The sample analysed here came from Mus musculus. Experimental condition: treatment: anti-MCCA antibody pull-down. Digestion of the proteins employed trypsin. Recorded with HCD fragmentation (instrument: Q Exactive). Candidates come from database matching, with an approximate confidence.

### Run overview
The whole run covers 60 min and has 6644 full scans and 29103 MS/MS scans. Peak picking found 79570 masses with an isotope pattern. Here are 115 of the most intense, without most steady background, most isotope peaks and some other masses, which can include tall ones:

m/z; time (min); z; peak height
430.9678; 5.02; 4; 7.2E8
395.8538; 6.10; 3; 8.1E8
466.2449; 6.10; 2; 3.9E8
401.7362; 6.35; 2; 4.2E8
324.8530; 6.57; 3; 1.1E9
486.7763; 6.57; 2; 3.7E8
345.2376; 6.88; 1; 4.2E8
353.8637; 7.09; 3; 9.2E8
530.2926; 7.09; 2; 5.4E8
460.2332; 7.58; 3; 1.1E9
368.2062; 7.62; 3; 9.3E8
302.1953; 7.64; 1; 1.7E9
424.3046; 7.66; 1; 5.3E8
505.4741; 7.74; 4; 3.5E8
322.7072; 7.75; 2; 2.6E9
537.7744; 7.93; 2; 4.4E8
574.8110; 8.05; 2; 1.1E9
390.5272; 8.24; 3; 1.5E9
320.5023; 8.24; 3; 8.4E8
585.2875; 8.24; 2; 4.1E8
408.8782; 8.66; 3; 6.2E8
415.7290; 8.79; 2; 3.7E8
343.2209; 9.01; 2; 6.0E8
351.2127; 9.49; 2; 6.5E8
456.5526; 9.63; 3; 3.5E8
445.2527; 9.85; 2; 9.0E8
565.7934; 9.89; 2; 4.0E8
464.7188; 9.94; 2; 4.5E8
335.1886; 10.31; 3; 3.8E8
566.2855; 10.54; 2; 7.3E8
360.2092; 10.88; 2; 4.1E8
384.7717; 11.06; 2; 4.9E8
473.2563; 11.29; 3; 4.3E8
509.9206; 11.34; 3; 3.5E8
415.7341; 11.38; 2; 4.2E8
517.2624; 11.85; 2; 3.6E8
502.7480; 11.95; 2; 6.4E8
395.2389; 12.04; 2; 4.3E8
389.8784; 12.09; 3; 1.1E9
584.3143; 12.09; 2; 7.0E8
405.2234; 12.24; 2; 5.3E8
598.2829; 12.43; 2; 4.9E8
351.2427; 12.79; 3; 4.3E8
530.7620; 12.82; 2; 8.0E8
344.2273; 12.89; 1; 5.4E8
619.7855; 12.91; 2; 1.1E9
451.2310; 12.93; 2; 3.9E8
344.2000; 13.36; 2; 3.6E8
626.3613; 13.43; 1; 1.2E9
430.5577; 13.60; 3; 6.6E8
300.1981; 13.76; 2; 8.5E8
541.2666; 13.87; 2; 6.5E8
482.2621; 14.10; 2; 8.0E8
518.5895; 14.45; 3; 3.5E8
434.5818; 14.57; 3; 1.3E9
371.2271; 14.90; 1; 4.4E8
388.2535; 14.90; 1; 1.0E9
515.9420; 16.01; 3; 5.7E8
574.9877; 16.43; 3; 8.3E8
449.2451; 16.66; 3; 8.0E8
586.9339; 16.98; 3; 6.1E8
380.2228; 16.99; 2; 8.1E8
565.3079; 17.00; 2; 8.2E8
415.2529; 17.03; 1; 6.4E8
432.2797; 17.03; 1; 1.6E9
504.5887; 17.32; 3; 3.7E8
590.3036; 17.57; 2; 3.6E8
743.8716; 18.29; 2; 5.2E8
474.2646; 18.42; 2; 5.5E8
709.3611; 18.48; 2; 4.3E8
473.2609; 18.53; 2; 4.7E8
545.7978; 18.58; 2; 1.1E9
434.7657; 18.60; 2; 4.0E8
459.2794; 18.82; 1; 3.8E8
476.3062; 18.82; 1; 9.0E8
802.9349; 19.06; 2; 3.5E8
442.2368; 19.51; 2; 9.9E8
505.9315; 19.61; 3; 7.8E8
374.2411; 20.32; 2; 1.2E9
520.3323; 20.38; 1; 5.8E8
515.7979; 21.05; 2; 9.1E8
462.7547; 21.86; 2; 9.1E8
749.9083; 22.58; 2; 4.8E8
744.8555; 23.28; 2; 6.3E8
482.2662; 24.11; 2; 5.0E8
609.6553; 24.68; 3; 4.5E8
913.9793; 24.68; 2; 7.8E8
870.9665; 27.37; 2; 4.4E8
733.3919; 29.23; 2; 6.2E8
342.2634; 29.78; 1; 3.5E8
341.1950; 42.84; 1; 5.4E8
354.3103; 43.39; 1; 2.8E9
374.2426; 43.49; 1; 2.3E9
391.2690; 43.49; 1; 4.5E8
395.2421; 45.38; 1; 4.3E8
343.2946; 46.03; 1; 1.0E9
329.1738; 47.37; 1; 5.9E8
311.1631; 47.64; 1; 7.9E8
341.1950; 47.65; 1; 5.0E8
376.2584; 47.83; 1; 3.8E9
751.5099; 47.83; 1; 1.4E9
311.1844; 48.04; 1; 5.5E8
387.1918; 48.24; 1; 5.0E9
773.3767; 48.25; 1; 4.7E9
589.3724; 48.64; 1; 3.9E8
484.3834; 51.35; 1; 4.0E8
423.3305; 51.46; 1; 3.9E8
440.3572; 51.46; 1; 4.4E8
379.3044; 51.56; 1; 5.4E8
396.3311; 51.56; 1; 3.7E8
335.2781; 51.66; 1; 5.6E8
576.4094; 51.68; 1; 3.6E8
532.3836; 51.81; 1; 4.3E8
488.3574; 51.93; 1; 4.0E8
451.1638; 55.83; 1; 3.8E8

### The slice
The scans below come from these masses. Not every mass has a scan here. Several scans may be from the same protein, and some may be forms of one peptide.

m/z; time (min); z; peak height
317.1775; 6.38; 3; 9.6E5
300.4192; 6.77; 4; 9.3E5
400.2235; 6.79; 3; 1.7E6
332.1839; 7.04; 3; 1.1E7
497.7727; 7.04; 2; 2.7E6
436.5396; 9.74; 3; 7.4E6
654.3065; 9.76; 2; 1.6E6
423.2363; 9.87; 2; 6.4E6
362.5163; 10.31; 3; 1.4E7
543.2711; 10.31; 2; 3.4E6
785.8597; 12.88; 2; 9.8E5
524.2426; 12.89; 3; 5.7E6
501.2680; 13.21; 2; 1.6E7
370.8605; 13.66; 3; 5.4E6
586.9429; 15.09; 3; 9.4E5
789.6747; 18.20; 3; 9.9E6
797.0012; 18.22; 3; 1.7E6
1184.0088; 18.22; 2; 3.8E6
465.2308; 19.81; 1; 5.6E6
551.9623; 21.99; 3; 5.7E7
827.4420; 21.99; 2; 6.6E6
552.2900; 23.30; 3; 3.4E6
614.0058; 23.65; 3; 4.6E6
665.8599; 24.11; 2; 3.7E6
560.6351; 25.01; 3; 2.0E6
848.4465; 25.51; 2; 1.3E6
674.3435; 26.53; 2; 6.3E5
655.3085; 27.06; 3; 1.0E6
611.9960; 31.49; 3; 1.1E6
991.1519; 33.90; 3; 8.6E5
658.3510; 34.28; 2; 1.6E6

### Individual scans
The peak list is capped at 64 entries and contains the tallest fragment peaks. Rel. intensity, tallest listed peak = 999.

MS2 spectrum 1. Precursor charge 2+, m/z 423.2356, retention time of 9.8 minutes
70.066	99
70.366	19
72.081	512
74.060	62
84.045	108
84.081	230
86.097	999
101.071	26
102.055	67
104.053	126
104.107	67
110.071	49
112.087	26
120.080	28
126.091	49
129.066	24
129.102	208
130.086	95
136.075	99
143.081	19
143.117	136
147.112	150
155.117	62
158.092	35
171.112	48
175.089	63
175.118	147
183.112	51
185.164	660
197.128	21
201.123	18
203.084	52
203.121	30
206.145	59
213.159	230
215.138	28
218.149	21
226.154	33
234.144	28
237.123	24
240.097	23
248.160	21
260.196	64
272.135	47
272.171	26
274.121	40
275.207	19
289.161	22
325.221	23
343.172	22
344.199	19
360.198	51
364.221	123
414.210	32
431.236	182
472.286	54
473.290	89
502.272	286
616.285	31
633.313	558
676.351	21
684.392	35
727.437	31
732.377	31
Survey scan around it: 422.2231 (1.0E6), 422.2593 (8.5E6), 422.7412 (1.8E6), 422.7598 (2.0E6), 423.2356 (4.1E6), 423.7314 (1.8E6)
Ion assignments:
175.12 y1 +R
289.16 y2 +N
360.20 y3 +A
431.24 y4 +A
502.27 y5 +A
633.31 y6 +M
732.38 y7 +V
213.16 b2 +LV
344.20 b3 +M
158.09 y1-NH3
272.14 y2-NH3
343.17 y3-NH3
414.21 y4-NH3
616.29 y6-NH3
185.16 a2
143.08 int(AA)
175.09 int(MA-CO)
203.08 int(MA)
274.12 int(MAA)
72.08 Imm-V
86.10 Imm-L/I
104.05 Imm-M
112.09 Imm-R-NH3
Candidate sequences: {"LVMAAANR": "very strong"}
Protein: Trifunctional enzyme subunit beta, mitochondrial (Hadhb, Q99JY0)

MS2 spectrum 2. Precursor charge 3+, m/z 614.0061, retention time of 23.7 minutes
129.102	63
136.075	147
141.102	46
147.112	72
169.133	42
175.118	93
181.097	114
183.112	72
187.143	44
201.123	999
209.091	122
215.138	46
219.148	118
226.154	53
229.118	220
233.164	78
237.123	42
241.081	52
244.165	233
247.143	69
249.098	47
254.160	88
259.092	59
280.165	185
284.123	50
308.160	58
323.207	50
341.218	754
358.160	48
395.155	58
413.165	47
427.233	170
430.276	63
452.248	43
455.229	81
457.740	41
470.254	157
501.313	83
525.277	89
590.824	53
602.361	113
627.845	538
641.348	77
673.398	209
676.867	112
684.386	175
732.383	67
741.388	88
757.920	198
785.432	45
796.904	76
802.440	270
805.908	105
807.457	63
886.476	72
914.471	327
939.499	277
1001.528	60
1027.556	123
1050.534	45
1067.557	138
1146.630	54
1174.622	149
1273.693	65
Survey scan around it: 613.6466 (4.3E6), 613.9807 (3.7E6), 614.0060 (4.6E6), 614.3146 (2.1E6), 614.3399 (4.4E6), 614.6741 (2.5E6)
Ion assignments:
147.11 y1 +K
244.17 y2 +P
341.22 y3 +P
1001.53 y9
627.85 y11²⁺ +PR
684.39 y12²⁺ +I
757.92 y13²⁺ +F
807.46 y14²⁺ +V
129.10 y1-H2O
226.15 y2-H2O
323.21 y3-H2O
452.25 y4-H2O
209.09 b2-H2O
308.16 b3-H2O
455.23 b4-H2O
676.87 b12-H2O²⁺
741.39 b13-H2O²⁺
136.08 Imm-Y
Candidate sequences: {"EPVFIPRPGITYEPPK": "very strong"}
Protein: Myosin-binding protein C, cardiac-type (Mybpc3, O70468)

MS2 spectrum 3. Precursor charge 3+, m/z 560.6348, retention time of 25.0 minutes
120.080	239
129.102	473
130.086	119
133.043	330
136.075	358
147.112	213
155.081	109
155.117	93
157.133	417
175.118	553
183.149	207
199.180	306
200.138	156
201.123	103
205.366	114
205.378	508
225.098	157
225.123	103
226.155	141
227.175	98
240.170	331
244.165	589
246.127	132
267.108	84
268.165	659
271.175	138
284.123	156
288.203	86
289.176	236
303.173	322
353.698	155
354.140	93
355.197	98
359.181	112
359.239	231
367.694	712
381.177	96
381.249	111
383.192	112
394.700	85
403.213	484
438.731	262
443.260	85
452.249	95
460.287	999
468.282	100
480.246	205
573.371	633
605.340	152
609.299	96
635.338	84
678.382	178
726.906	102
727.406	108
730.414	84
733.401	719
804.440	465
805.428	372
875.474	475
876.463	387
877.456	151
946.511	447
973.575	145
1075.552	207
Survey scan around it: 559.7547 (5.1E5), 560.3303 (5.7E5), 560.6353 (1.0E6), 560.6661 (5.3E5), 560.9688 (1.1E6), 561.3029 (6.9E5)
Ion assignments:
175.12 y1 +R
288.20 y2 +L
359.24 y3 +A
460.29 y4 +T
573.37 y5 +I
733.40 y6 +C[+57.0215]
804.44 y7 +A
875.47 y8 +A
946.51 y9 +A
1075.55 y10 +E
268.17 b2 +[+26.0157]-LQ
381.25 b3 +I
468.28 b4 +S
605.34 b5 +H
303.17 b5²⁺
367.69 b6²⁺ +E
403.21 b7²⁺ +A
876.46 b8 +A
438.73 b8²⁺
271.18 y2-NH3
443.26 y4-NH3
359.18 b6-NH3²⁺
394.70 b7-NH3²⁺
240.17 a2
201.12 int(IS)
225.10 int(SH)
267.11 int(HE)
354.14 int(SHE)
133.04 Imm-C(cam)
Candidate sequences: {"[+26.0157]-LQISHEAAAC[+57.0215]ITALR": "strong"}
Protein: a variant or close relative of ATP-dependent RNA helicase A (Dhx9, O70133)

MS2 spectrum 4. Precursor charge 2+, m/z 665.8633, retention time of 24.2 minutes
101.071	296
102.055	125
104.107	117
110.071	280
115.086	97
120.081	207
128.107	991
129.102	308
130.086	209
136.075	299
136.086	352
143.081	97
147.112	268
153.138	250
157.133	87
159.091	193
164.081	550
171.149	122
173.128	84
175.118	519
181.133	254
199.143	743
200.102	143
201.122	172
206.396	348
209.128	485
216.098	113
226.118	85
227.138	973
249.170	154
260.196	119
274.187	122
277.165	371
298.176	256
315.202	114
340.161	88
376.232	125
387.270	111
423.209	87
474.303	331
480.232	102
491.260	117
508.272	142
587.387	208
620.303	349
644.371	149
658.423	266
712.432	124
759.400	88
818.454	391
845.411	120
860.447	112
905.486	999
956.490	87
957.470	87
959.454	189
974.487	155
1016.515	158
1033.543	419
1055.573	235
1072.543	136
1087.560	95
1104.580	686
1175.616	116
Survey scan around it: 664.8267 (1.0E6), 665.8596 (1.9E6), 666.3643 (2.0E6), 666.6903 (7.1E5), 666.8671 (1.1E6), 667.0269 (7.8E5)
Ion assignments:
175.12 y1 +R
274.19 y2 +V
387.27 y3 +L
474.30 y4 +S
587.39 y5 +L
658.42 y6 +A
818.45 y7 +C[+57.0215]
905.49 y8 +S
1033.54 y9 +Q
1104.58 y10 +A
1175.62 y11 +A
227.14 b2 +[+42.0106]-LA
298.18 b3 +A
1016.52 y9-NH3
508.27 y9-H2O²⁺
1087.56 y10-NH3
209.13 b2-H2O
128.11 a1
199.14 a2
115.09 int(AA-CO)
143.08 int(AA)
173.13 int(LS-CO)
200.10 int(AQ)
201.12 int(LS)
216.10 int(QS)
101.07 Imm-Q
Candidate sequences: {"[+42.0106]-LAAQSC[+57.0215]ALSLVR": "strong"}
Protein: ATP-dependent RNA helicase A (Dhx9, O70133)

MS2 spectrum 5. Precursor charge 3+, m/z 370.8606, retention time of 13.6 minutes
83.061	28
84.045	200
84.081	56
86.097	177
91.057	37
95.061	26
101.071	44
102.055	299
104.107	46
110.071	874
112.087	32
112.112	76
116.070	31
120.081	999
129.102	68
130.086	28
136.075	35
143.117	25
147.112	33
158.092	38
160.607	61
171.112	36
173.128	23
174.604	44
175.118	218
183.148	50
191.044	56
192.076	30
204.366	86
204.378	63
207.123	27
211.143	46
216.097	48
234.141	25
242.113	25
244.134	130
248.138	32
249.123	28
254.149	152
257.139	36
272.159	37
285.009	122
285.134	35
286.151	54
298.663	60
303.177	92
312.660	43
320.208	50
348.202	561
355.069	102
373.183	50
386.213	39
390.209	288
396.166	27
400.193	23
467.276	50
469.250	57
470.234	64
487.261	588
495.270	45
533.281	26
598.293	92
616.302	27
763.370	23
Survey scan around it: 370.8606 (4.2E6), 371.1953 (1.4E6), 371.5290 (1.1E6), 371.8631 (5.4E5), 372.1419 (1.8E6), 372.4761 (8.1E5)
Ion assignments:
175.12 y1 +R
303.18 y2 +Q
390.21 y3 +S
487.26 y4 +P
244.13 y4²⁺
616.30 y5 +E
763.37 y6 +F
211.14 b2 +[+26.0157]-LA
348.20 b3 +H
174.60 b3²⁺
495.27 b4 +F
248.14 b4²⁺
312.66 b5²⁺ +E
158.09 y1-NH3
286.15 y2-NH3
373.18 y3-NH3
469.25 y4-H2O
470.23 y4-NH3
598.29 y5-H2O
112.11 a1
183.15 a2
320.21 a3
467.28 a4
216.10 int(SQ)
257.14 int(HF-CO)
285.13 int(HF)
84.05 Imm-E-H2O
86.10 Imm-L/I
101.07 Imm-Q
102.06 Imm-E
110.07 Imm-H
112.09 Imm-R-NH3
120.08 Imm-F
Candidate sequences: {"[+26.0157]-LAHFEPSQR": "strong"}
Protein: ATP-dependent RNA helicase A (Dhx9, O70133)

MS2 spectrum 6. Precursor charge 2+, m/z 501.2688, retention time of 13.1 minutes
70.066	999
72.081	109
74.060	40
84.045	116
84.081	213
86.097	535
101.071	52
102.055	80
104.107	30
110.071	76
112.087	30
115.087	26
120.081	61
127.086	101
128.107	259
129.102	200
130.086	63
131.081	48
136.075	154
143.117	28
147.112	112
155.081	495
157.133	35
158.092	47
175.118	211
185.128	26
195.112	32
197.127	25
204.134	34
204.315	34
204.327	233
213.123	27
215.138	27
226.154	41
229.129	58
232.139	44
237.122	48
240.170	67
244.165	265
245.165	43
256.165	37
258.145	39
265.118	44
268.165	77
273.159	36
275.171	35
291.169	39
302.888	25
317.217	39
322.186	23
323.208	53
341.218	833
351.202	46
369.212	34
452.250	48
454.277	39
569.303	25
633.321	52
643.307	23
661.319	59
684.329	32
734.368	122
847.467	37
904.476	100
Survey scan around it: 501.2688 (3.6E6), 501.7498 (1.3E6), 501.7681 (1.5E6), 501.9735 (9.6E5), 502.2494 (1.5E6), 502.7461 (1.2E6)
Against scan 2, this peptide measures about 838.47 Da lighter. The peaks in common include that scan's y1, y2 and y3.
Ion assignments:
147.11 y1 +K
244.17 y2 +P
341.22 y3 +P
633.32 y5 +YE
734.37 y6 +T
904.48 y8 +GI
155.08 b2 +PG
268.17 b3 +I
369.21 b4 +T
661.32 b6 +YE
129.10 y1-H2O
130.09 y1-NH3
226.15 y2-H2O
323.21 y3-H2O
452.25 y4-H2O
351.20 b4-H2O
643.31 b6-H2O
127.09 a2
240.17 a3
195.11 int(PP)
197.13 int(IT-H2O)
215.14 int(IT)
237.12 int(TY-CO)
265.12 int(TY)
70.07 Imm-P
74.06 Imm-T
84.05 Imm-E-H2O
84.08 Imm-K-NH3
86.10 Imm-L/I
102.06 Imm-E
136.08 Imm-Y
Candidate sequences: {"PGITYEPPK": "very strong"}
Protein: Myosin-binding protein C, cardiac-type (Mybpc3, O70468)

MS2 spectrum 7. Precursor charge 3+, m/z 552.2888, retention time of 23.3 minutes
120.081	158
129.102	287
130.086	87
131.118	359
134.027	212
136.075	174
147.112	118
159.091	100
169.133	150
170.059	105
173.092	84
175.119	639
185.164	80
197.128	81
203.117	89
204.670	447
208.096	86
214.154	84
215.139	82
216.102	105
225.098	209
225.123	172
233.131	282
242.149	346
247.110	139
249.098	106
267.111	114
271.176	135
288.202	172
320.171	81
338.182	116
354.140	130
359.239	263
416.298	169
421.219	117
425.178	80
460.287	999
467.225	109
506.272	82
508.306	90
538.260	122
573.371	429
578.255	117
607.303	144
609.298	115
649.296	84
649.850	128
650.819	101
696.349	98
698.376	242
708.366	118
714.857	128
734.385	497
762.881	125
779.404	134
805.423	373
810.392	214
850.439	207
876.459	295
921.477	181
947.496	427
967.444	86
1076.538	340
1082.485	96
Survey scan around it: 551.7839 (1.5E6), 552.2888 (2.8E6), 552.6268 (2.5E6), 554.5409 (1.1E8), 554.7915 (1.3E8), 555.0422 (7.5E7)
Ion assignments: nothing assigned
Candidate sequences: no peptide assigned

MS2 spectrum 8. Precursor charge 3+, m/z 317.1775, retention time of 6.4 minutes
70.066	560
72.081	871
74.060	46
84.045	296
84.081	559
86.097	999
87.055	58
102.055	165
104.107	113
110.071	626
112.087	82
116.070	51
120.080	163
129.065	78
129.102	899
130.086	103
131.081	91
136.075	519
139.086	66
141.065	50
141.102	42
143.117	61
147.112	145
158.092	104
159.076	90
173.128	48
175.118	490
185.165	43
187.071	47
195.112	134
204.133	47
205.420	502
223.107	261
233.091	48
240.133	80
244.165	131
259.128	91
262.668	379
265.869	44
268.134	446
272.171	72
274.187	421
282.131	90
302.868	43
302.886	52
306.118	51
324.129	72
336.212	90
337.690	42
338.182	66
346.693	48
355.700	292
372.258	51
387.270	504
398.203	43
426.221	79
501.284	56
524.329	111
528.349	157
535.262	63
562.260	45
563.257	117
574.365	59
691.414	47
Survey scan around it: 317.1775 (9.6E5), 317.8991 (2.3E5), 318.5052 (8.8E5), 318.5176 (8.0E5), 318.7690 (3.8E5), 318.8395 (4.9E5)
Ion assignments:
175.12 y1 +R
274.19 y2 +V
387.27 y3 +L
524.33 y4 +H
262.67 y4²⁺
355.70 y6²⁺ +GE
240.13 b2 +[-17.0265]-QK
563.26 b5 +GEH
282.13 b5²⁺
158.09 y1-NH3
346.69 y6-H2O²⁺
223.11 b2-NH3
84.05 a1
535.26 a5
159.08 int(GE-CO)
187.07 int(GE)
306.12 int(GEH-H2O)
324.13 int(GEH)
72.08 Imm-V
84.08 Imm-K-NH3
86.10 Imm-L/I
102.06 Imm-E
110.07 Imm-H
112.09 Imm-R-NH3
Candidate sequences: {"[-17.0265]-QKGEHLVR": "very strong"}
Protein: Supervillin (Svil, Q8K4L3)

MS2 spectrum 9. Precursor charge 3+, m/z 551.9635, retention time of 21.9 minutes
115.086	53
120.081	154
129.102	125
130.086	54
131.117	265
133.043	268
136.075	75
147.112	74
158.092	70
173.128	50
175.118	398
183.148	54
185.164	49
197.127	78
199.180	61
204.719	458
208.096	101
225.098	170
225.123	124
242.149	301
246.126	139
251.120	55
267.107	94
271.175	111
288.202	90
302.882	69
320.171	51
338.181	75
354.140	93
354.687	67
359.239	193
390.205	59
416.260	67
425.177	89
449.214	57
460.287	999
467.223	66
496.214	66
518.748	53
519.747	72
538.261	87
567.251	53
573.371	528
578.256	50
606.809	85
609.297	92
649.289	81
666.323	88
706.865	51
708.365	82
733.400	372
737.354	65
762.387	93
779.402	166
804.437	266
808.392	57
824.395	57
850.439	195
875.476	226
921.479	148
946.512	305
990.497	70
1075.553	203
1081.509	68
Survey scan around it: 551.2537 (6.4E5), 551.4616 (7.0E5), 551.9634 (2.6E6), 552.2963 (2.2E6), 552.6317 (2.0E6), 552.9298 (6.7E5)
Against scan 3, this peptide measures about 26.01 Da lighter. Shared peaks include that scan's y3, y4, y5, y6, y7, y8, y9 and y10. Moved by the same mass, divided by the ion's charge: scan 3's b2 to 242.15, b6²⁺ to 354.69, b7²⁺ to 390.21, b8 to 850.44.
Ion assignments:
175.12 y1 +R
288.20 y2 +L
359.24 y3 +A
460.29 y4 +T
573.37 y5 +I
733.40 y6 +C[+57.0215]
804.44 y7 +A
875.48 y8 +A
946.51 y9 +A
1075.55 y10 +E
606.81 y11²⁺ +H
706.87 y13²⁺ +IS
242.15 b2 +LQ
708.37 b6
354.69 b6²⁺
779.40 b7 +A
390.21 b7²⁺
850.44 b8 +A
921.48 b9 +A
1081.51 b10 +C[+57.0215]
158.09 y1-NH3
271.18 y2-NH3
225.12 b2-NH3
225.10 int(SH)
267.11 int(HE)
320.17 int(ISH-H2O)
338.18 int(ISH)
354.14 int(SHE)
425.18 int(SHEA)
467.22 int(ISHE)
133.04 Imm-C(cam)
Candidate sequences: {"LQISHEAAAC[+57.0215]ITALR": "very strong"}
Protein: a variant or close relative of ATP-dependent RNA helicase A (Dhx9, O70133)

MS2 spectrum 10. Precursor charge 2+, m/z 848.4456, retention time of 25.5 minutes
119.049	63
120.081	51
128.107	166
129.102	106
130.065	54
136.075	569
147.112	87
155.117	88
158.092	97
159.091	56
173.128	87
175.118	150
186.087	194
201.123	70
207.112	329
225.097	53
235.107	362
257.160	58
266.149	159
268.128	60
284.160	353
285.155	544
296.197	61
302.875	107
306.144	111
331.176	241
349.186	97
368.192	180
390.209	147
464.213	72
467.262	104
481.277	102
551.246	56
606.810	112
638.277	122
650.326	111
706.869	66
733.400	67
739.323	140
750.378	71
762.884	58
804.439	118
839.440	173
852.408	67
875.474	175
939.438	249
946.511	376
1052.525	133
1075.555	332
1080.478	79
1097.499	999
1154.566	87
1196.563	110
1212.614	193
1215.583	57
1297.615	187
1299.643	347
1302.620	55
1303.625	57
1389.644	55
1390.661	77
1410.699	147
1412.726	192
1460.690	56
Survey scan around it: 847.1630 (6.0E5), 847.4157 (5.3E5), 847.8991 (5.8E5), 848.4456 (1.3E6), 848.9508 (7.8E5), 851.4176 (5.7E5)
Relative to scan 9, the neutral mass is about 42.01 Da heavier. Recurring here: scan 9's y1, y6, y7, y8, y9, y10, y11²⁺ and y13²⁺. Moved by the same mass: scan 9's b2 to 284.16, b6 to 750.38.
Ion assignments:
175.12 y1 +R
733.40 y6
804.44 y7 +A
875.47 y8 +A
946.51 y9 +A
1075.56 y10 +E
1212.61 y11 +H
606.81 y11²⁺
1299.64 y12 +S
650.33 y12²⁺
1412.73 y13 +I
706.87 y13²⁺
284.16 b2 +[+42.0106]-LQ
750.38 b6
158.09 y1-NH3
266.15 b2-H2O
128.11 a1
839.44 precursor-H2O²⁺
Candidate sequences: {"[+42.0106]-LQISHEAAAC[+57.0215]ITALR": "moderate"}
Protein: a variant or close relative of ATP-dependent RNA helicase A (Dhx9, O70133), if the peptide is right

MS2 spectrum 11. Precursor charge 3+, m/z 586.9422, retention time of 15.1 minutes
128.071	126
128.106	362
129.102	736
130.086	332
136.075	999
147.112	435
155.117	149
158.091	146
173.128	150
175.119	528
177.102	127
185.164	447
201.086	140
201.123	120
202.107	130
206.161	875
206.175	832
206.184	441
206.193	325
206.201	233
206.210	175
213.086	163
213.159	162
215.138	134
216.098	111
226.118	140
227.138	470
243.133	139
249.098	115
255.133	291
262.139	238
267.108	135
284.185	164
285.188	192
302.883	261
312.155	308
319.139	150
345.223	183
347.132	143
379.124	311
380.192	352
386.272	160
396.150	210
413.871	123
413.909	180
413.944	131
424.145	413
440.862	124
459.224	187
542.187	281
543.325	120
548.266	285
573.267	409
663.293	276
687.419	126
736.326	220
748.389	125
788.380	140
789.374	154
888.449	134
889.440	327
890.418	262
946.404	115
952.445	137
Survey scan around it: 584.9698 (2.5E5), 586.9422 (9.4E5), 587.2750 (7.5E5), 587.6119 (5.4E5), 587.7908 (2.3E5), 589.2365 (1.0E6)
Ion assignments:
147.11 y1 +K
748.39 y7
952.45 y9 +GM[+15.9949]
255.13 b2 +[+26.0157]-VE
312.16 b3 +G
459.22 b4 +F
573.27 b5 +N
736.33 b6 +Y
129.10 y1-H2O
130.09 y1-NH3
888.45 y9-CH4SO
227.14 a2
319.14 int(GFN)
136.08 Imm-Y
Candidate sequences: {"[+26.0157]-VEGFNYAGM[+15.9949]GNSTNKK": "strong"}
Protein: ATP-dependent RNA helicase A (Dhx9, O70133)

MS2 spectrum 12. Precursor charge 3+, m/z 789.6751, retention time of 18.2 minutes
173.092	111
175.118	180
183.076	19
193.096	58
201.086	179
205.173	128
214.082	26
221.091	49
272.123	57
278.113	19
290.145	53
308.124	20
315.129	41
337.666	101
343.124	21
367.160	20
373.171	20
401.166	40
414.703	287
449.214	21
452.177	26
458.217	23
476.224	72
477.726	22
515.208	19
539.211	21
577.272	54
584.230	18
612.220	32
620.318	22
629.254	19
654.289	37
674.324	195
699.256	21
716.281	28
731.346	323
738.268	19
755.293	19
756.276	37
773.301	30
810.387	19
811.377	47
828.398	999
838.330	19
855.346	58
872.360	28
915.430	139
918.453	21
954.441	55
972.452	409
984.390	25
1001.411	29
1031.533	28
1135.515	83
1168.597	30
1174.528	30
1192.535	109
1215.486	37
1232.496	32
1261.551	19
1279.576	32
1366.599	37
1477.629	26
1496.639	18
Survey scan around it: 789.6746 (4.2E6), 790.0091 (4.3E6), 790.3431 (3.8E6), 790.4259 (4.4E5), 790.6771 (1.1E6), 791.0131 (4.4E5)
Ion assignments:
175.12 y1 +R
290.15 y2 +D
476.22 y3 +W
577.27 y4 +T
674.32 y5 +P
337.67 y5²⁺
731.35 y6 +G
828.40 y7 +P
414.70 y7²⁺
915.43 y8 +S
458.22 y8²⁺
972.45 y9 +G
1135.52 y10 +Y
1192.54 y11 +G
1279.58 y12 +S
1366.60 y13 +S
201.09 b2 +AE
272.12 b3 +A
401.17 b4 +E
515.21 b5 +N
629.25 b6 +N
716.28 b7 +S
773.30 b8 +G
1001.41 b10 +VE
1232.50 b13 +SSG
810.39 y7-H2O
811.38 y7-NH3
449.21 y8-H2O²⁺
954.44 y9-H2O
477.73 y9-H2O²⁺
1174.53 y11-H2O
1261.55 y12-H2O
1477.63 y14-H2O
183.08 b2-H2O
612.22 b6-NH3
699.26 b7-NH3
755.29 b8-H2O
756.28 b8-NH3
855.35 b9-NH3
984.39 b10-NH3
173.09 a2
373.17 a4
193.10 int(GY-CO)
221.09 int(GY)
278.11 int(GYG)
308.12 int(SGY)
315.13 int(AEN)
654.29 int(PGPTWD)
Candidate sequences: {"AEAENNSGVESSGYGSPGPTWDR": "very strong"}
Protein: a variant or close relative of ATP-dependent RNA helicase A (Dhx9, O70133)

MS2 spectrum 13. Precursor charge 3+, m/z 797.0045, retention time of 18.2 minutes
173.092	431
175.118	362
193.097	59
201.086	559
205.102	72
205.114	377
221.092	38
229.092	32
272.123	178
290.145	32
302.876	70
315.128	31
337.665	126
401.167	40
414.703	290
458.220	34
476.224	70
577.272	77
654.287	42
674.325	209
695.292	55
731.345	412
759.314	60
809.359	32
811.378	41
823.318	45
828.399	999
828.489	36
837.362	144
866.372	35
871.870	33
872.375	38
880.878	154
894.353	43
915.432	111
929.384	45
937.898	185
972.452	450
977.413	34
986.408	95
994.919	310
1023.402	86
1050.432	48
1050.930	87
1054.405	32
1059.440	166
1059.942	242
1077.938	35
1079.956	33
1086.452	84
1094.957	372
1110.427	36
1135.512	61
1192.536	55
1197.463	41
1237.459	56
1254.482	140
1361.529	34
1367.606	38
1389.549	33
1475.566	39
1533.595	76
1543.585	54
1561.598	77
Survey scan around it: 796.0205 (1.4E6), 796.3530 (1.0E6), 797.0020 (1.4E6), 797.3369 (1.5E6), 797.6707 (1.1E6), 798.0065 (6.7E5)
Against scan 12, this peptide measures about 21.99 Da heavier. Recurring here: that scan's y6, y7, y7²⁺, y8, y8²⁺, y9, y10 and y11. Shifted by that mass: scan 12's b10 to 1023.40, b13 to 1254.48.
Ion assignments:
175.12 y1 +R
290.15 y2 +D
476.22 y3 +W
577.27 y4 +T
674.33 y5 +P
337.67 y5²⁺
731.35 y6 +G
828.40 y7 +P
414.70 y7²⁺
915.43 y8 +S
458.22 y8²⁺
972.45 y9 +G
1135.51 y10 +Y
1192.54 y11 +G
759.31 y14²⁺ +E[+21.9819]SS
837.36 y16²⁺ +GV
880.88 y17²⁺ +S
937.90 y18²⁺ +N
994.92 y19²⁺ +N
1059.44 y20²⁺ +E
1094.96 y21²⁺ +A
201.09 b2 +AE
272.12 b3 +A
401.17 b4 +E
872.38 b9
1023.40 b10 +E[+21.9819]
1110.43 b11 +S
1197.46 b12 +S
1254.48 b13 +G
1561.60 b16 +YGS
811.38 y7-NH3
871.87 y17-H2O²⁺
929.38 y18-NH3²⁺
986.41 y19-NH3²⁺
1050.43 y20-H2O²⁺
1050.93 y20-NH3²⁺
1086.45 y21-NH3²⁺
1237.46 b13-NH3
1543.59 b16-H2O
173.09 a2
1533.60 a16
193.10 int(GY-CO)
221.09 int(GY)
229.09 int(NN)
315.13 int(AEN)
654.29 int(PGPTWD)
1059.94 y20²⁺ isotope
Candidate sequences: {"AEAENNSGVESSGYGSPGPTWDR and a sodium ion in place of a proton (+21.982 Da), position not fixed by the fragments": "strong"}
Protein: a variant or close relative of ATP-dependent RNA helicase A (Dhx9, O70133)

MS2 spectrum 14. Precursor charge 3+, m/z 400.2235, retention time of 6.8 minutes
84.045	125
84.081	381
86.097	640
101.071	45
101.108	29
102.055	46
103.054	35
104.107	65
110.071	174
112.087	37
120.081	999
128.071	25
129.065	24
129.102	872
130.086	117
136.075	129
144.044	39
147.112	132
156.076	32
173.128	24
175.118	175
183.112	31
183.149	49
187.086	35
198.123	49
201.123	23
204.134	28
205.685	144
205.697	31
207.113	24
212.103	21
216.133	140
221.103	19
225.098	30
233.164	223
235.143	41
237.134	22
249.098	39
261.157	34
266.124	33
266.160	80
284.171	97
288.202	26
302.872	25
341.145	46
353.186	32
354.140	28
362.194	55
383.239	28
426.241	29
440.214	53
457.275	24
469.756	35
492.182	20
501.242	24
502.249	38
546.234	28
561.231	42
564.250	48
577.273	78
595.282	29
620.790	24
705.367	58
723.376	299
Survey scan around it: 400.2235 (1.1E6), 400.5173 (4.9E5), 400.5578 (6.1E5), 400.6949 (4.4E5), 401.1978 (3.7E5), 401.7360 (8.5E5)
Ion assignments:
147.11 y1 +K
284.17 y2 +H
383.24 y3 +V
723.38 y6 +PNE
362.19 y6²⁺
426.24 y7²⁺ +K
469.76 y8²⁺ +S
261.16 b2 +FI
129.10 y1-H2O
130.09 y1-NH3
266.16 y2-H2O
705.37 y6-H2O
353.19 y6-H2O²⁺
233.16 a2
173.13 int(IS-CO)
183.11 int(IS-H2O)
198.12 int(SK-H2O)
201.12 int(IS)
212.10 int(PN)
216.13 int(SK)
237.13 int(VH)
341.15 int(PNE)
440.21 int(PNEV)
577.27 int(PNEVH)
84.05 Imm-E-H2O
84.08 Imm-K-NH3
86.10 Imm-L/I
101.11 Imm-K
102.06 Imm-E
110.07 Imm-H
120.08 Imm-F
Candidate sequences: {"FISKPNEVHK": "very strong"}
Protein: Immunoglobulin heavy constant mu (Ighm, P01872)

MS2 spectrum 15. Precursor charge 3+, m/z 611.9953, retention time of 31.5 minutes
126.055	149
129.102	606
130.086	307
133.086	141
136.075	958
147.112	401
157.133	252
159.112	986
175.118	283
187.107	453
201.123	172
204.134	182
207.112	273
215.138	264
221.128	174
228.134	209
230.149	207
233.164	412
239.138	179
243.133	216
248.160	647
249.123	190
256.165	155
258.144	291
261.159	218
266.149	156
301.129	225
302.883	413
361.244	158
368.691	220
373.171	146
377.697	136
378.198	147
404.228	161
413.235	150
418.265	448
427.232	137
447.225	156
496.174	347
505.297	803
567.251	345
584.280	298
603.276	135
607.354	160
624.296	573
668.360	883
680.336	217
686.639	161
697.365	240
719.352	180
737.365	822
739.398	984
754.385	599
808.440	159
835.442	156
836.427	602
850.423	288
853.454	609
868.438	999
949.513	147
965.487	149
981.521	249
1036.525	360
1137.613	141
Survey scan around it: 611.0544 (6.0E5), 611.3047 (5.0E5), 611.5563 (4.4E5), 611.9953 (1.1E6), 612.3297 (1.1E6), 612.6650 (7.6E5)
Ion assignments:
147.11 y1 +K
248.16 y2 +T
361.24 y3 +L
418.27 y4 +G
505.30 y5 +S
668.36 y6 +Y
739.40 y7 +A
868.44 y8 +E
981.52 y9 +I
1137.61 y11 +GV
447.23 b3 +[+42.0106]-QLY
584.28 b4 +H
697.37 b5 +L
754.39 b6 +G
377.70 b6²⁺
853.45 b7 +V
427.23 b7²⁺
737.37 b13²⁺
129.10 y1-H2O
130.09 y1-NH3
230.15 y2-H2O
201.12 y4-NH3²⁺
850.42 y8-H2O
266.15 b2-H2O
567.25 b4-NH3
680.34 b5-NH3
368.69 b6-H2O²⁺
835.44 b7-H2O
836.43 b7-NH3
949.51 b8-NH3
256.17 a2
215.14 int(LT)
243.13 int(IE)
258.14 int(SGL)
301.13 int(YH)
136.08 Imm-Y
Candidate sequences: {"[+42.0106]-QLYHLGVIEAYSGLTK": "weak"}
Protein: ATP-dependent RNA helicase A (Dhx9, O70133), if the peptide is right

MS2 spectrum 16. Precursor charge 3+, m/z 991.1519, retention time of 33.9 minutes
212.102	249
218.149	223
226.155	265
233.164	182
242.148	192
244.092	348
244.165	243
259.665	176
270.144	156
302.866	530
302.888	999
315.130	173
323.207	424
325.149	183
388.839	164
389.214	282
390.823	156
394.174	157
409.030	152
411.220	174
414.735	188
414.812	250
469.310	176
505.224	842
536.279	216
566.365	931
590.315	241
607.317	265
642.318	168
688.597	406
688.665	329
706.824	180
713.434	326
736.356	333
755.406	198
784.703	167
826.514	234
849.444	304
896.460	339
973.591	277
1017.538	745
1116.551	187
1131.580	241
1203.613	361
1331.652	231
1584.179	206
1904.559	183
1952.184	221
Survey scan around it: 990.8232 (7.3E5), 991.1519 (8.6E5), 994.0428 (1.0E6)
Ion assignments:
244.17 y2 +PK
469.31 y4 +PK
566.37 y5 +P
713.43 y6 +F
826.51 y7 +L
973.59 y8 +F
226.16 y2-H2O
Candidate sequences: {"YGPPC[+57.0215]PPC[+57.0215]PAPEFEGGPSVFLFPPKPK as its M+2 isotope": "weak"}
Protein: Anti-dectin-1 15E2 heavy chain (A0A097PUH2), if the peptide is right

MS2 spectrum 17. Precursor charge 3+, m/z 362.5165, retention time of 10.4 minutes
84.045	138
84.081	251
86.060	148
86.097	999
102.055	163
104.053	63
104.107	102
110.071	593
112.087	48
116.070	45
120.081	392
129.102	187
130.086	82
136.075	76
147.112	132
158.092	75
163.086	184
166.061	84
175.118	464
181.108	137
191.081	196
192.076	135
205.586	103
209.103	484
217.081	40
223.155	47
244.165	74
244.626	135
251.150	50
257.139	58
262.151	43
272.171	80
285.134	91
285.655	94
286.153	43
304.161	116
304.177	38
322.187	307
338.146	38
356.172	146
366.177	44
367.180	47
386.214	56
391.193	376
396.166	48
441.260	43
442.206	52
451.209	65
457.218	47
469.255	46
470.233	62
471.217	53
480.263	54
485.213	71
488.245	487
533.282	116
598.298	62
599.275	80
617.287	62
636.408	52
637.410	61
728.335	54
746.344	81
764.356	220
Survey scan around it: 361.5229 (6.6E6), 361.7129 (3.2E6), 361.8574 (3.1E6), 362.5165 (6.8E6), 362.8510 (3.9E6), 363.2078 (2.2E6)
Ion assignments:
175.12 y1 +R
304.16 y2 +Q[+0.9840]
391.19 y3 +S
488.25 y4 +P
244.63 y4²⁺
617.29 y5 +E
764.36 y6 +F
451.21 y7²⁺ +H
322.19 b3 +LAH
469.26 b4 +F
598.30 b5 +E
158.09 y1-NH3
470.23 y4-H2O
471.22 y4-NH3
599.28 y5-H2O
746.34 y6-H2O
442.21 y7-H2O²⁺
304.18 b3-H2O
441.26 a4
181.11 int(AH-CO)
209.10 int(AH)
217.08 int(SQ[+0.9840])
257.14 int(HF-CO)
285.13 int(HF)
356.17 int(AHF)
485.21 int(AHFE)
84.05 Imm-E-H2O
86.10 Imm-L/I
102.06 Imm-E
110.07 Imm-H
112.09 Imm-R-NH3
120.08 Imm-F
Candidate sequences: {"LAHFEPSQ[+0.9840]R": "very strong"}
Protein: ATP-dependent RNA helicase A (Dhx9, O70133)

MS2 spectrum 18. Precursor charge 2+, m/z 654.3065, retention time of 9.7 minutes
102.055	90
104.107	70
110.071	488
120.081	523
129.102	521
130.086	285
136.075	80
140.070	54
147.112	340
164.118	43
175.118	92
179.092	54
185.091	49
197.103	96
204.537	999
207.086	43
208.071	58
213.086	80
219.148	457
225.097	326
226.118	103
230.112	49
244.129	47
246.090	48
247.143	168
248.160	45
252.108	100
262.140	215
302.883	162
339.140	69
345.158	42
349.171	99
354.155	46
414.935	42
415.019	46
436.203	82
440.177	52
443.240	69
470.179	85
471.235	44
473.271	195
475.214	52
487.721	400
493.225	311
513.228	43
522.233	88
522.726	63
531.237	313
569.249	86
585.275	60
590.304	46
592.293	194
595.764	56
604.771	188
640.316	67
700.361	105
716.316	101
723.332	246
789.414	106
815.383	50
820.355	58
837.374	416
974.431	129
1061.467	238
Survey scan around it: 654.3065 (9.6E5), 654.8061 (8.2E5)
Ion assignments:
147.11 y1 +K
262.14 y2 +D
349.17 y3 +S
436.20 y4 +S
493.23 y5 +G
592.29 y6 +V
723.33 y7 +M
837.37 y8 +N
974.43 y9 +H
487.72 y9²⁺
1061.47 y10 +S
531.24 y10²⁺
604.77 y11²⁺ +F
247.14 b2 +VF
471.24 b4 +SH
585.28 b5 +N
716.32 b6 +M
815.38 b7 +V
129.10 y1-H2O
130.09 y1-NH3
244.13 y2-H2O
475.21 y5-H2O
820.36 y8-NH3
522.23 y10-H2O²⁺
522.73 y10-NH3²⁺
595.76 y11-H2O²⁺
219.15 a2
443.24 a4
197.10 int(SH-CO)
207.09 int(SH-H2O)
225.10 int(SH)
246.09 int(NM)
252.11 int(HN)
339.14 int(SHN)
345.16 int(NMV)
470.18 int(SHNM)
110.07 Imm-H
120.08 Imm-F
Candidate sequences: {"VFSHNMVGSSDK": "very strong"}
Protein: Myosin-binding protein C, cardiac-type (Mybpc3, O70468)

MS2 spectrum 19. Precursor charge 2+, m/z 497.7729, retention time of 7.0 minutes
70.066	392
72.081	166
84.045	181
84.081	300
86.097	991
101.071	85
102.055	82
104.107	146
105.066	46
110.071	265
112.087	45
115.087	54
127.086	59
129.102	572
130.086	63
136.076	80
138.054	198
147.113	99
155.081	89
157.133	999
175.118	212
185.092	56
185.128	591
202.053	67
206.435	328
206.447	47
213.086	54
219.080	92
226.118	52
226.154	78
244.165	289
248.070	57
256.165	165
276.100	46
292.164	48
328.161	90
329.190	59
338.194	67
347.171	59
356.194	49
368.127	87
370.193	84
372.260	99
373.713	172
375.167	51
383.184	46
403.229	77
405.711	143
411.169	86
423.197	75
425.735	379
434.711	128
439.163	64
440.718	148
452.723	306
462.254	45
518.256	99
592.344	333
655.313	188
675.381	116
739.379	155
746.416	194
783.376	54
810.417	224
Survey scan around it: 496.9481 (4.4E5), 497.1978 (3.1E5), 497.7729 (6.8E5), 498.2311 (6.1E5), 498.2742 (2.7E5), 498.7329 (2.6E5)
Ion assignments:
147.11 y1 +K
244.17 y2 +P
372.26 y3 +K
592.34 y5 +GY
739.38 y6 +M[+15.9949]
370.19 y6²⁺
810.42 y7 +A
405.71 y7²⁺
462.25 y8²⁺ +L
185.13 b2 +AL
256.17 b3 +A
129.10 y1-H2O
130.09 y1-NH3
226.15 y2-H2O
675.38 y6-CH4SO
338.19 y6-CH4SO²⁺
746.42 y7-CH4SO
373.71 y7-CH4SO²⁺
157.13 a2
219.08 int(AM[+15.9949])
276.10 int(AM[+15.9949]G)
292.16 int(YK)
368.13 int(M[+15.9949]GY)
439.16 int(AM[+15.9949]GY)
70.07 Imm-P
84.08 Imm-K-NH3
86.10 Imm-L/I
136.08 Imm-Y
Candidate sequences: {"ALAM[+15.9949]GYKPK": "very strong"}
Protein: Trifunctional enzyme subunit beta, mitochondrial (Hadhb, Q99JY0)

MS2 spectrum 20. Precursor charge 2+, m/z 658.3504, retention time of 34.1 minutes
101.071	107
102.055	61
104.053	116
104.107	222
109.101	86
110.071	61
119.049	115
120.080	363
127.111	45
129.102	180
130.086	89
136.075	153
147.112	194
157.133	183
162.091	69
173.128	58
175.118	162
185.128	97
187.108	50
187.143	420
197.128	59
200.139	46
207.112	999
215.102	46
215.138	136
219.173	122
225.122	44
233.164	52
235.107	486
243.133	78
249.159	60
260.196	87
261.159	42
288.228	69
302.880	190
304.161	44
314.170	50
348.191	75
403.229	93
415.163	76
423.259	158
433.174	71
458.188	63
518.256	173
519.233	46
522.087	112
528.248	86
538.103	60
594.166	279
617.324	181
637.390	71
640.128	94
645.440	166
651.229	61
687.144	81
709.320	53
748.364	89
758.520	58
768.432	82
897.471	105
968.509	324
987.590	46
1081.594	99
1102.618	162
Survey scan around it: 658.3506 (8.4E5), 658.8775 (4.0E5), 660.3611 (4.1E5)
Ion assignments:
147.11 y1 +K
260.20 y2 +I
423.26 y3 +Y
637.39 y5 +TI
768.43 y6 +M
897.47 y7 +E
968.51 y8 +A
1081.59 y9 +I
235.11 b2 +SF
348.19 b3 +I
129.10 y1-H2O
130.09 y1-NH3
207.11 a2
157.13 int(IA-CO)
185.13 int(IA)
187.14 int(TI-CO)
197.13 int(TI-H2O)
215.14 int(TI)
233.16 int(FI-CO)
261.16 int(FI)
314.17 int(IAE)
433.17 int(AEMT)
102.06 Imm-E
104.05 Imm-M
120.08 Imm-F
136.08 Imm-Y
Candidate sequences: {"SFIAEMTIYIK": "very strong"}
Protein: ATP-dependent RNA helicase A (Dhx9, O70133)

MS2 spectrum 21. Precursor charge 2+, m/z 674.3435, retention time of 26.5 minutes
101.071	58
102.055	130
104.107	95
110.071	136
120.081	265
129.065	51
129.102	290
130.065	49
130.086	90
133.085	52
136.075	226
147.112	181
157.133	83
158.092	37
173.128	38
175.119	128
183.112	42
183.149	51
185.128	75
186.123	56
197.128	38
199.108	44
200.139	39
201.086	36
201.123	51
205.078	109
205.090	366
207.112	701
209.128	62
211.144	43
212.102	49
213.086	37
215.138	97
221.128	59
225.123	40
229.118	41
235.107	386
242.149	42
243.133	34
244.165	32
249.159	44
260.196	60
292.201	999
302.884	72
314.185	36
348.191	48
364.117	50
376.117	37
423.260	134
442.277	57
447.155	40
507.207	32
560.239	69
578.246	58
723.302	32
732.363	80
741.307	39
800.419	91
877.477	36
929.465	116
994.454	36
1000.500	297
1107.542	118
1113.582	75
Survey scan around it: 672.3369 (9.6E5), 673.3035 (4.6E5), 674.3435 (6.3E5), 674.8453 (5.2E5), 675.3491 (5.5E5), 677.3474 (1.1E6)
Compared with scan 20, the neutral mass is about 31.99 Da heavier. The peaks in common include that scan's b2, b3, y1, y2 and y3. Shifted by that mass: that scan's y6 to 800.42, y7 to 929.47, y8 to 1000.50, y9 to 1113.58.
Ion assignments:
147.11 y1 +K
260.20 y2 +I
423.26 y3 +Y
800.42 y6 +M[+31.9898]TI
929.47 y7 +E
1000.50 y8 +A
1113.58 y9 +I
235.11 b2 +SF
348.19 b3 +I
129.10 y1-H2O
130.09 y1-NH3
207.11 a2
364.12 int(AEM[+31.9898])
507.21 int(EM[+31.9898]TI)
102.06 Imm-E
120.08 Imm-F
136.08 Imm-Y
Candidate sequences: {"SFIAEM[+31.9898]TIYIK": "strong"}
Protein: ATP-dependent RNA helicase A (Dhx9, O70133)

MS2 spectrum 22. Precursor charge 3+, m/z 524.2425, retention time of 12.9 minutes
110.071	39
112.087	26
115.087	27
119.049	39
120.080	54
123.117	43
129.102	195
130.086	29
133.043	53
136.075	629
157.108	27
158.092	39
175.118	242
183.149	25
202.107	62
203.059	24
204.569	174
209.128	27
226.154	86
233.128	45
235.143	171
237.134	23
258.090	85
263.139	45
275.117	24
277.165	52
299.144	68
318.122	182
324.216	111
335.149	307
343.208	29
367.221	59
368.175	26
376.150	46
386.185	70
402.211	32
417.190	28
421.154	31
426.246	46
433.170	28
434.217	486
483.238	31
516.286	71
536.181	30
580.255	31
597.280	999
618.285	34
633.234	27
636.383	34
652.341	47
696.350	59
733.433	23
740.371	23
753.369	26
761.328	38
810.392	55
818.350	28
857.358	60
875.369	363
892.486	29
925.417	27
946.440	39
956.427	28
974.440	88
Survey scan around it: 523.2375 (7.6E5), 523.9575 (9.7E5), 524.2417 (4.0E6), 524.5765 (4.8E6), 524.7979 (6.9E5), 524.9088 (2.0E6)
Ion assignments:
175.12 y1 +R
335.15 y2 +C[+57.0215]
434.22 y3 +V
597.28 y4 +Y
299.14 y4²⁺
696.35 y5 +V
753.37 y6 +G
810.39 y7 +G
925.42 y8 +D
226.15 b2 +KP
386.19 b3 +C[+57.0215]
483.24 b4 +P
761.33 b6 +YD
818.35 b7 +G
875.37 b8 +G
974.44 b9 +V
157.11 y1-H2O
158.09 y1-NH3
318.12 y2-NH3
417.19 y3-NH3
580.26 y4-NH3
209.13 b2-NH3
368.18 b3-H2O
857.36 b8-H2O
956.43 b9-H2O
946.44 a9
235.14 int(VY-CO)
258.09 int(PC[+57.0215])
263.14 int(VY)
376.15 int(PYD)
421.15 int(C[+57.0215]PY)
433.17 int(PYDG)
536.18 int(C[+57.0215]PYD)
633.23 int(PC[+57.0215]PYD)
112.09 Imm-R-NH3
133.04 Imm-C(cam)
136.08 Imm-Y
Candidate sequences: {"KPC[+57.0215]PYDGGVYVC[+57.0215]R": "very strong"}
Protein: Myosin-binding protein C, cardiac-type (Mybpc3, O70468)

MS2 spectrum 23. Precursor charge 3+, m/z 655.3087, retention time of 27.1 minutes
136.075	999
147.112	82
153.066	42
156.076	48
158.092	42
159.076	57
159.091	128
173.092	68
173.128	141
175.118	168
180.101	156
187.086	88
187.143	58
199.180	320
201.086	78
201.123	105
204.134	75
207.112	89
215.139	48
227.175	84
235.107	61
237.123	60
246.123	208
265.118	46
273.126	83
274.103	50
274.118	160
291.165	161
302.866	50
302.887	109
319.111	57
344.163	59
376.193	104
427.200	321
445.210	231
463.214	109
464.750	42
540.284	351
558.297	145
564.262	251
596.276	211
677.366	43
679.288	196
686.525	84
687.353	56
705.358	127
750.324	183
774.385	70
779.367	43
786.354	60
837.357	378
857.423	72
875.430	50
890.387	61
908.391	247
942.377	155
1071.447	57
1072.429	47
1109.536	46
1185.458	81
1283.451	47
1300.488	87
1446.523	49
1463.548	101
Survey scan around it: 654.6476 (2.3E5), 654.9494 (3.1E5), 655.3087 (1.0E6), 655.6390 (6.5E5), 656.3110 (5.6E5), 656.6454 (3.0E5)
Ion assignments: nothing assigned
Candidate sequences: unassigned

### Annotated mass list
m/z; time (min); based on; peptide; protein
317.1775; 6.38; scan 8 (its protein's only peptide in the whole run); [-17.0265]-QKGEHLVR; Svil (rests on one peptide)
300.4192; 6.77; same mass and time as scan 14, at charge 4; FISKPNEVHK; Ighm
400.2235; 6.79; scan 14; FISKPNEVHK; Ighm
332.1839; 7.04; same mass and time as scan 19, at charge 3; ALAM[+15.9949]GYKPK; Hadhb
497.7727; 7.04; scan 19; ALAM[+15.9949]GYKPK; Hadhb
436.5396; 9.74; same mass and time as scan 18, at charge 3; VFSHNMVGSSDK; Mybpc3
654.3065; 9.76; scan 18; VFSHNMVGSSDK; Mybpc3
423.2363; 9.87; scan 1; LVMAAANR; Hadhb
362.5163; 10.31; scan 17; LAHFEPSQ[+0.9840]R; Dhx9
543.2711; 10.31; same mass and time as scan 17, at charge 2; LAHFEPSQ[+0.9840]R; Dhx9
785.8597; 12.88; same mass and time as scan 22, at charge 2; KPC[+57.0215]PYDGGVYVC[+57.0215]R; Mybpc3
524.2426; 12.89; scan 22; KPC[+57.0215]PYDGGVYVC[+57.0215]R; Mybpc3
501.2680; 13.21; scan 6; PGITYEPPK; Mybpc3
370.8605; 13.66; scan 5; [+26.0157]-LAHFEPSQR; Dhx9
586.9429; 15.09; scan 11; [+26.0157]-VEGFNYAGM[+15.9949]GNSTNKK; Dhx9
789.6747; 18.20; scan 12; AEAENNSGVESSGYGSPGPTWDR; a variant or close relative of Dhx9
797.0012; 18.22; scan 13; AEAENNSGVESSGYGSPGPTWDR with a sodium ion in place of a proton (+21.982 Da) (unlocalised); a variant or close relative of Dhx9
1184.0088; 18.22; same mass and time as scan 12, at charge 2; AEAENNSGVESSGYGSPGPTWDR; a variant or close relative of Dhx9
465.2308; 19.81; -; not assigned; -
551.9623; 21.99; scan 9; LQISHEAAAC[+57.0215]ITALR; a variant or close relative of Dhx9
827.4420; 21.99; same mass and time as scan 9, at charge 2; LQISHEAAAC[+57.0215]ITALR; a variant or close relative of Dhx9
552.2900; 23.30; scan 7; not assigned; -
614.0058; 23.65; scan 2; EPVFIPRPGITYEPPK; Mybpc3
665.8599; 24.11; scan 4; [+42.0106]-LAAQSC[+57.0215]ALSLVR; Dhx9
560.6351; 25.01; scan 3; [+26.0157]-LQISHEAAAC[+57.0215]ITALR; a variant or close relative of Dhx9
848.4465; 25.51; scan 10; [+42.0106]-LQISHEAAAC[+57.0215]ITALR (uncertain); a variant or close relative of Dhx9, if the peptide is right
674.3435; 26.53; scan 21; SFIAEM[+31.9898]TIYIK; Dhx9
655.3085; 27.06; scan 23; not assigned; -
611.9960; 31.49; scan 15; [+42.0106]-QLYHLGVIEAYSGLTK (uncertain); Dhx9, if the peptide is right
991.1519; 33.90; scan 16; YGPPC[+57.0215]PPC[+57.0215]PAPEFEGGPSVFLFPPKPK as its M+2 isotope (uncertain); Anti-dectin-1 15E2 heavy chain (A0A097PUH2), if the peptide is right
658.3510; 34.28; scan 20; SFIAEMTIYIK; Dhx9

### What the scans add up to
- Scans 1 and 19: 2 peptides of Trifunctional enzyme subunit beta, mitochondrial (Hadhb, Q99JY0). These scans cover residues 327-335 and 438-445 of its 475 residues.
- Scans 2, 6, 18 and 22: 4 peptides of Myosin-binding protein C, cardiac-type (Mybpc3, O70468). These scans cover residues 1135-1146, 1152-1167 and 1238-1250 of its 1270 residues.
- Scans 3, 4, 5, 9, 11, 12, 13, 17, 20 and 21: 6 peptides of ATP-dependent RNA helicase A (Dhx9, O70133) or of its close relatives. Scans 10 and 15 may belong here too.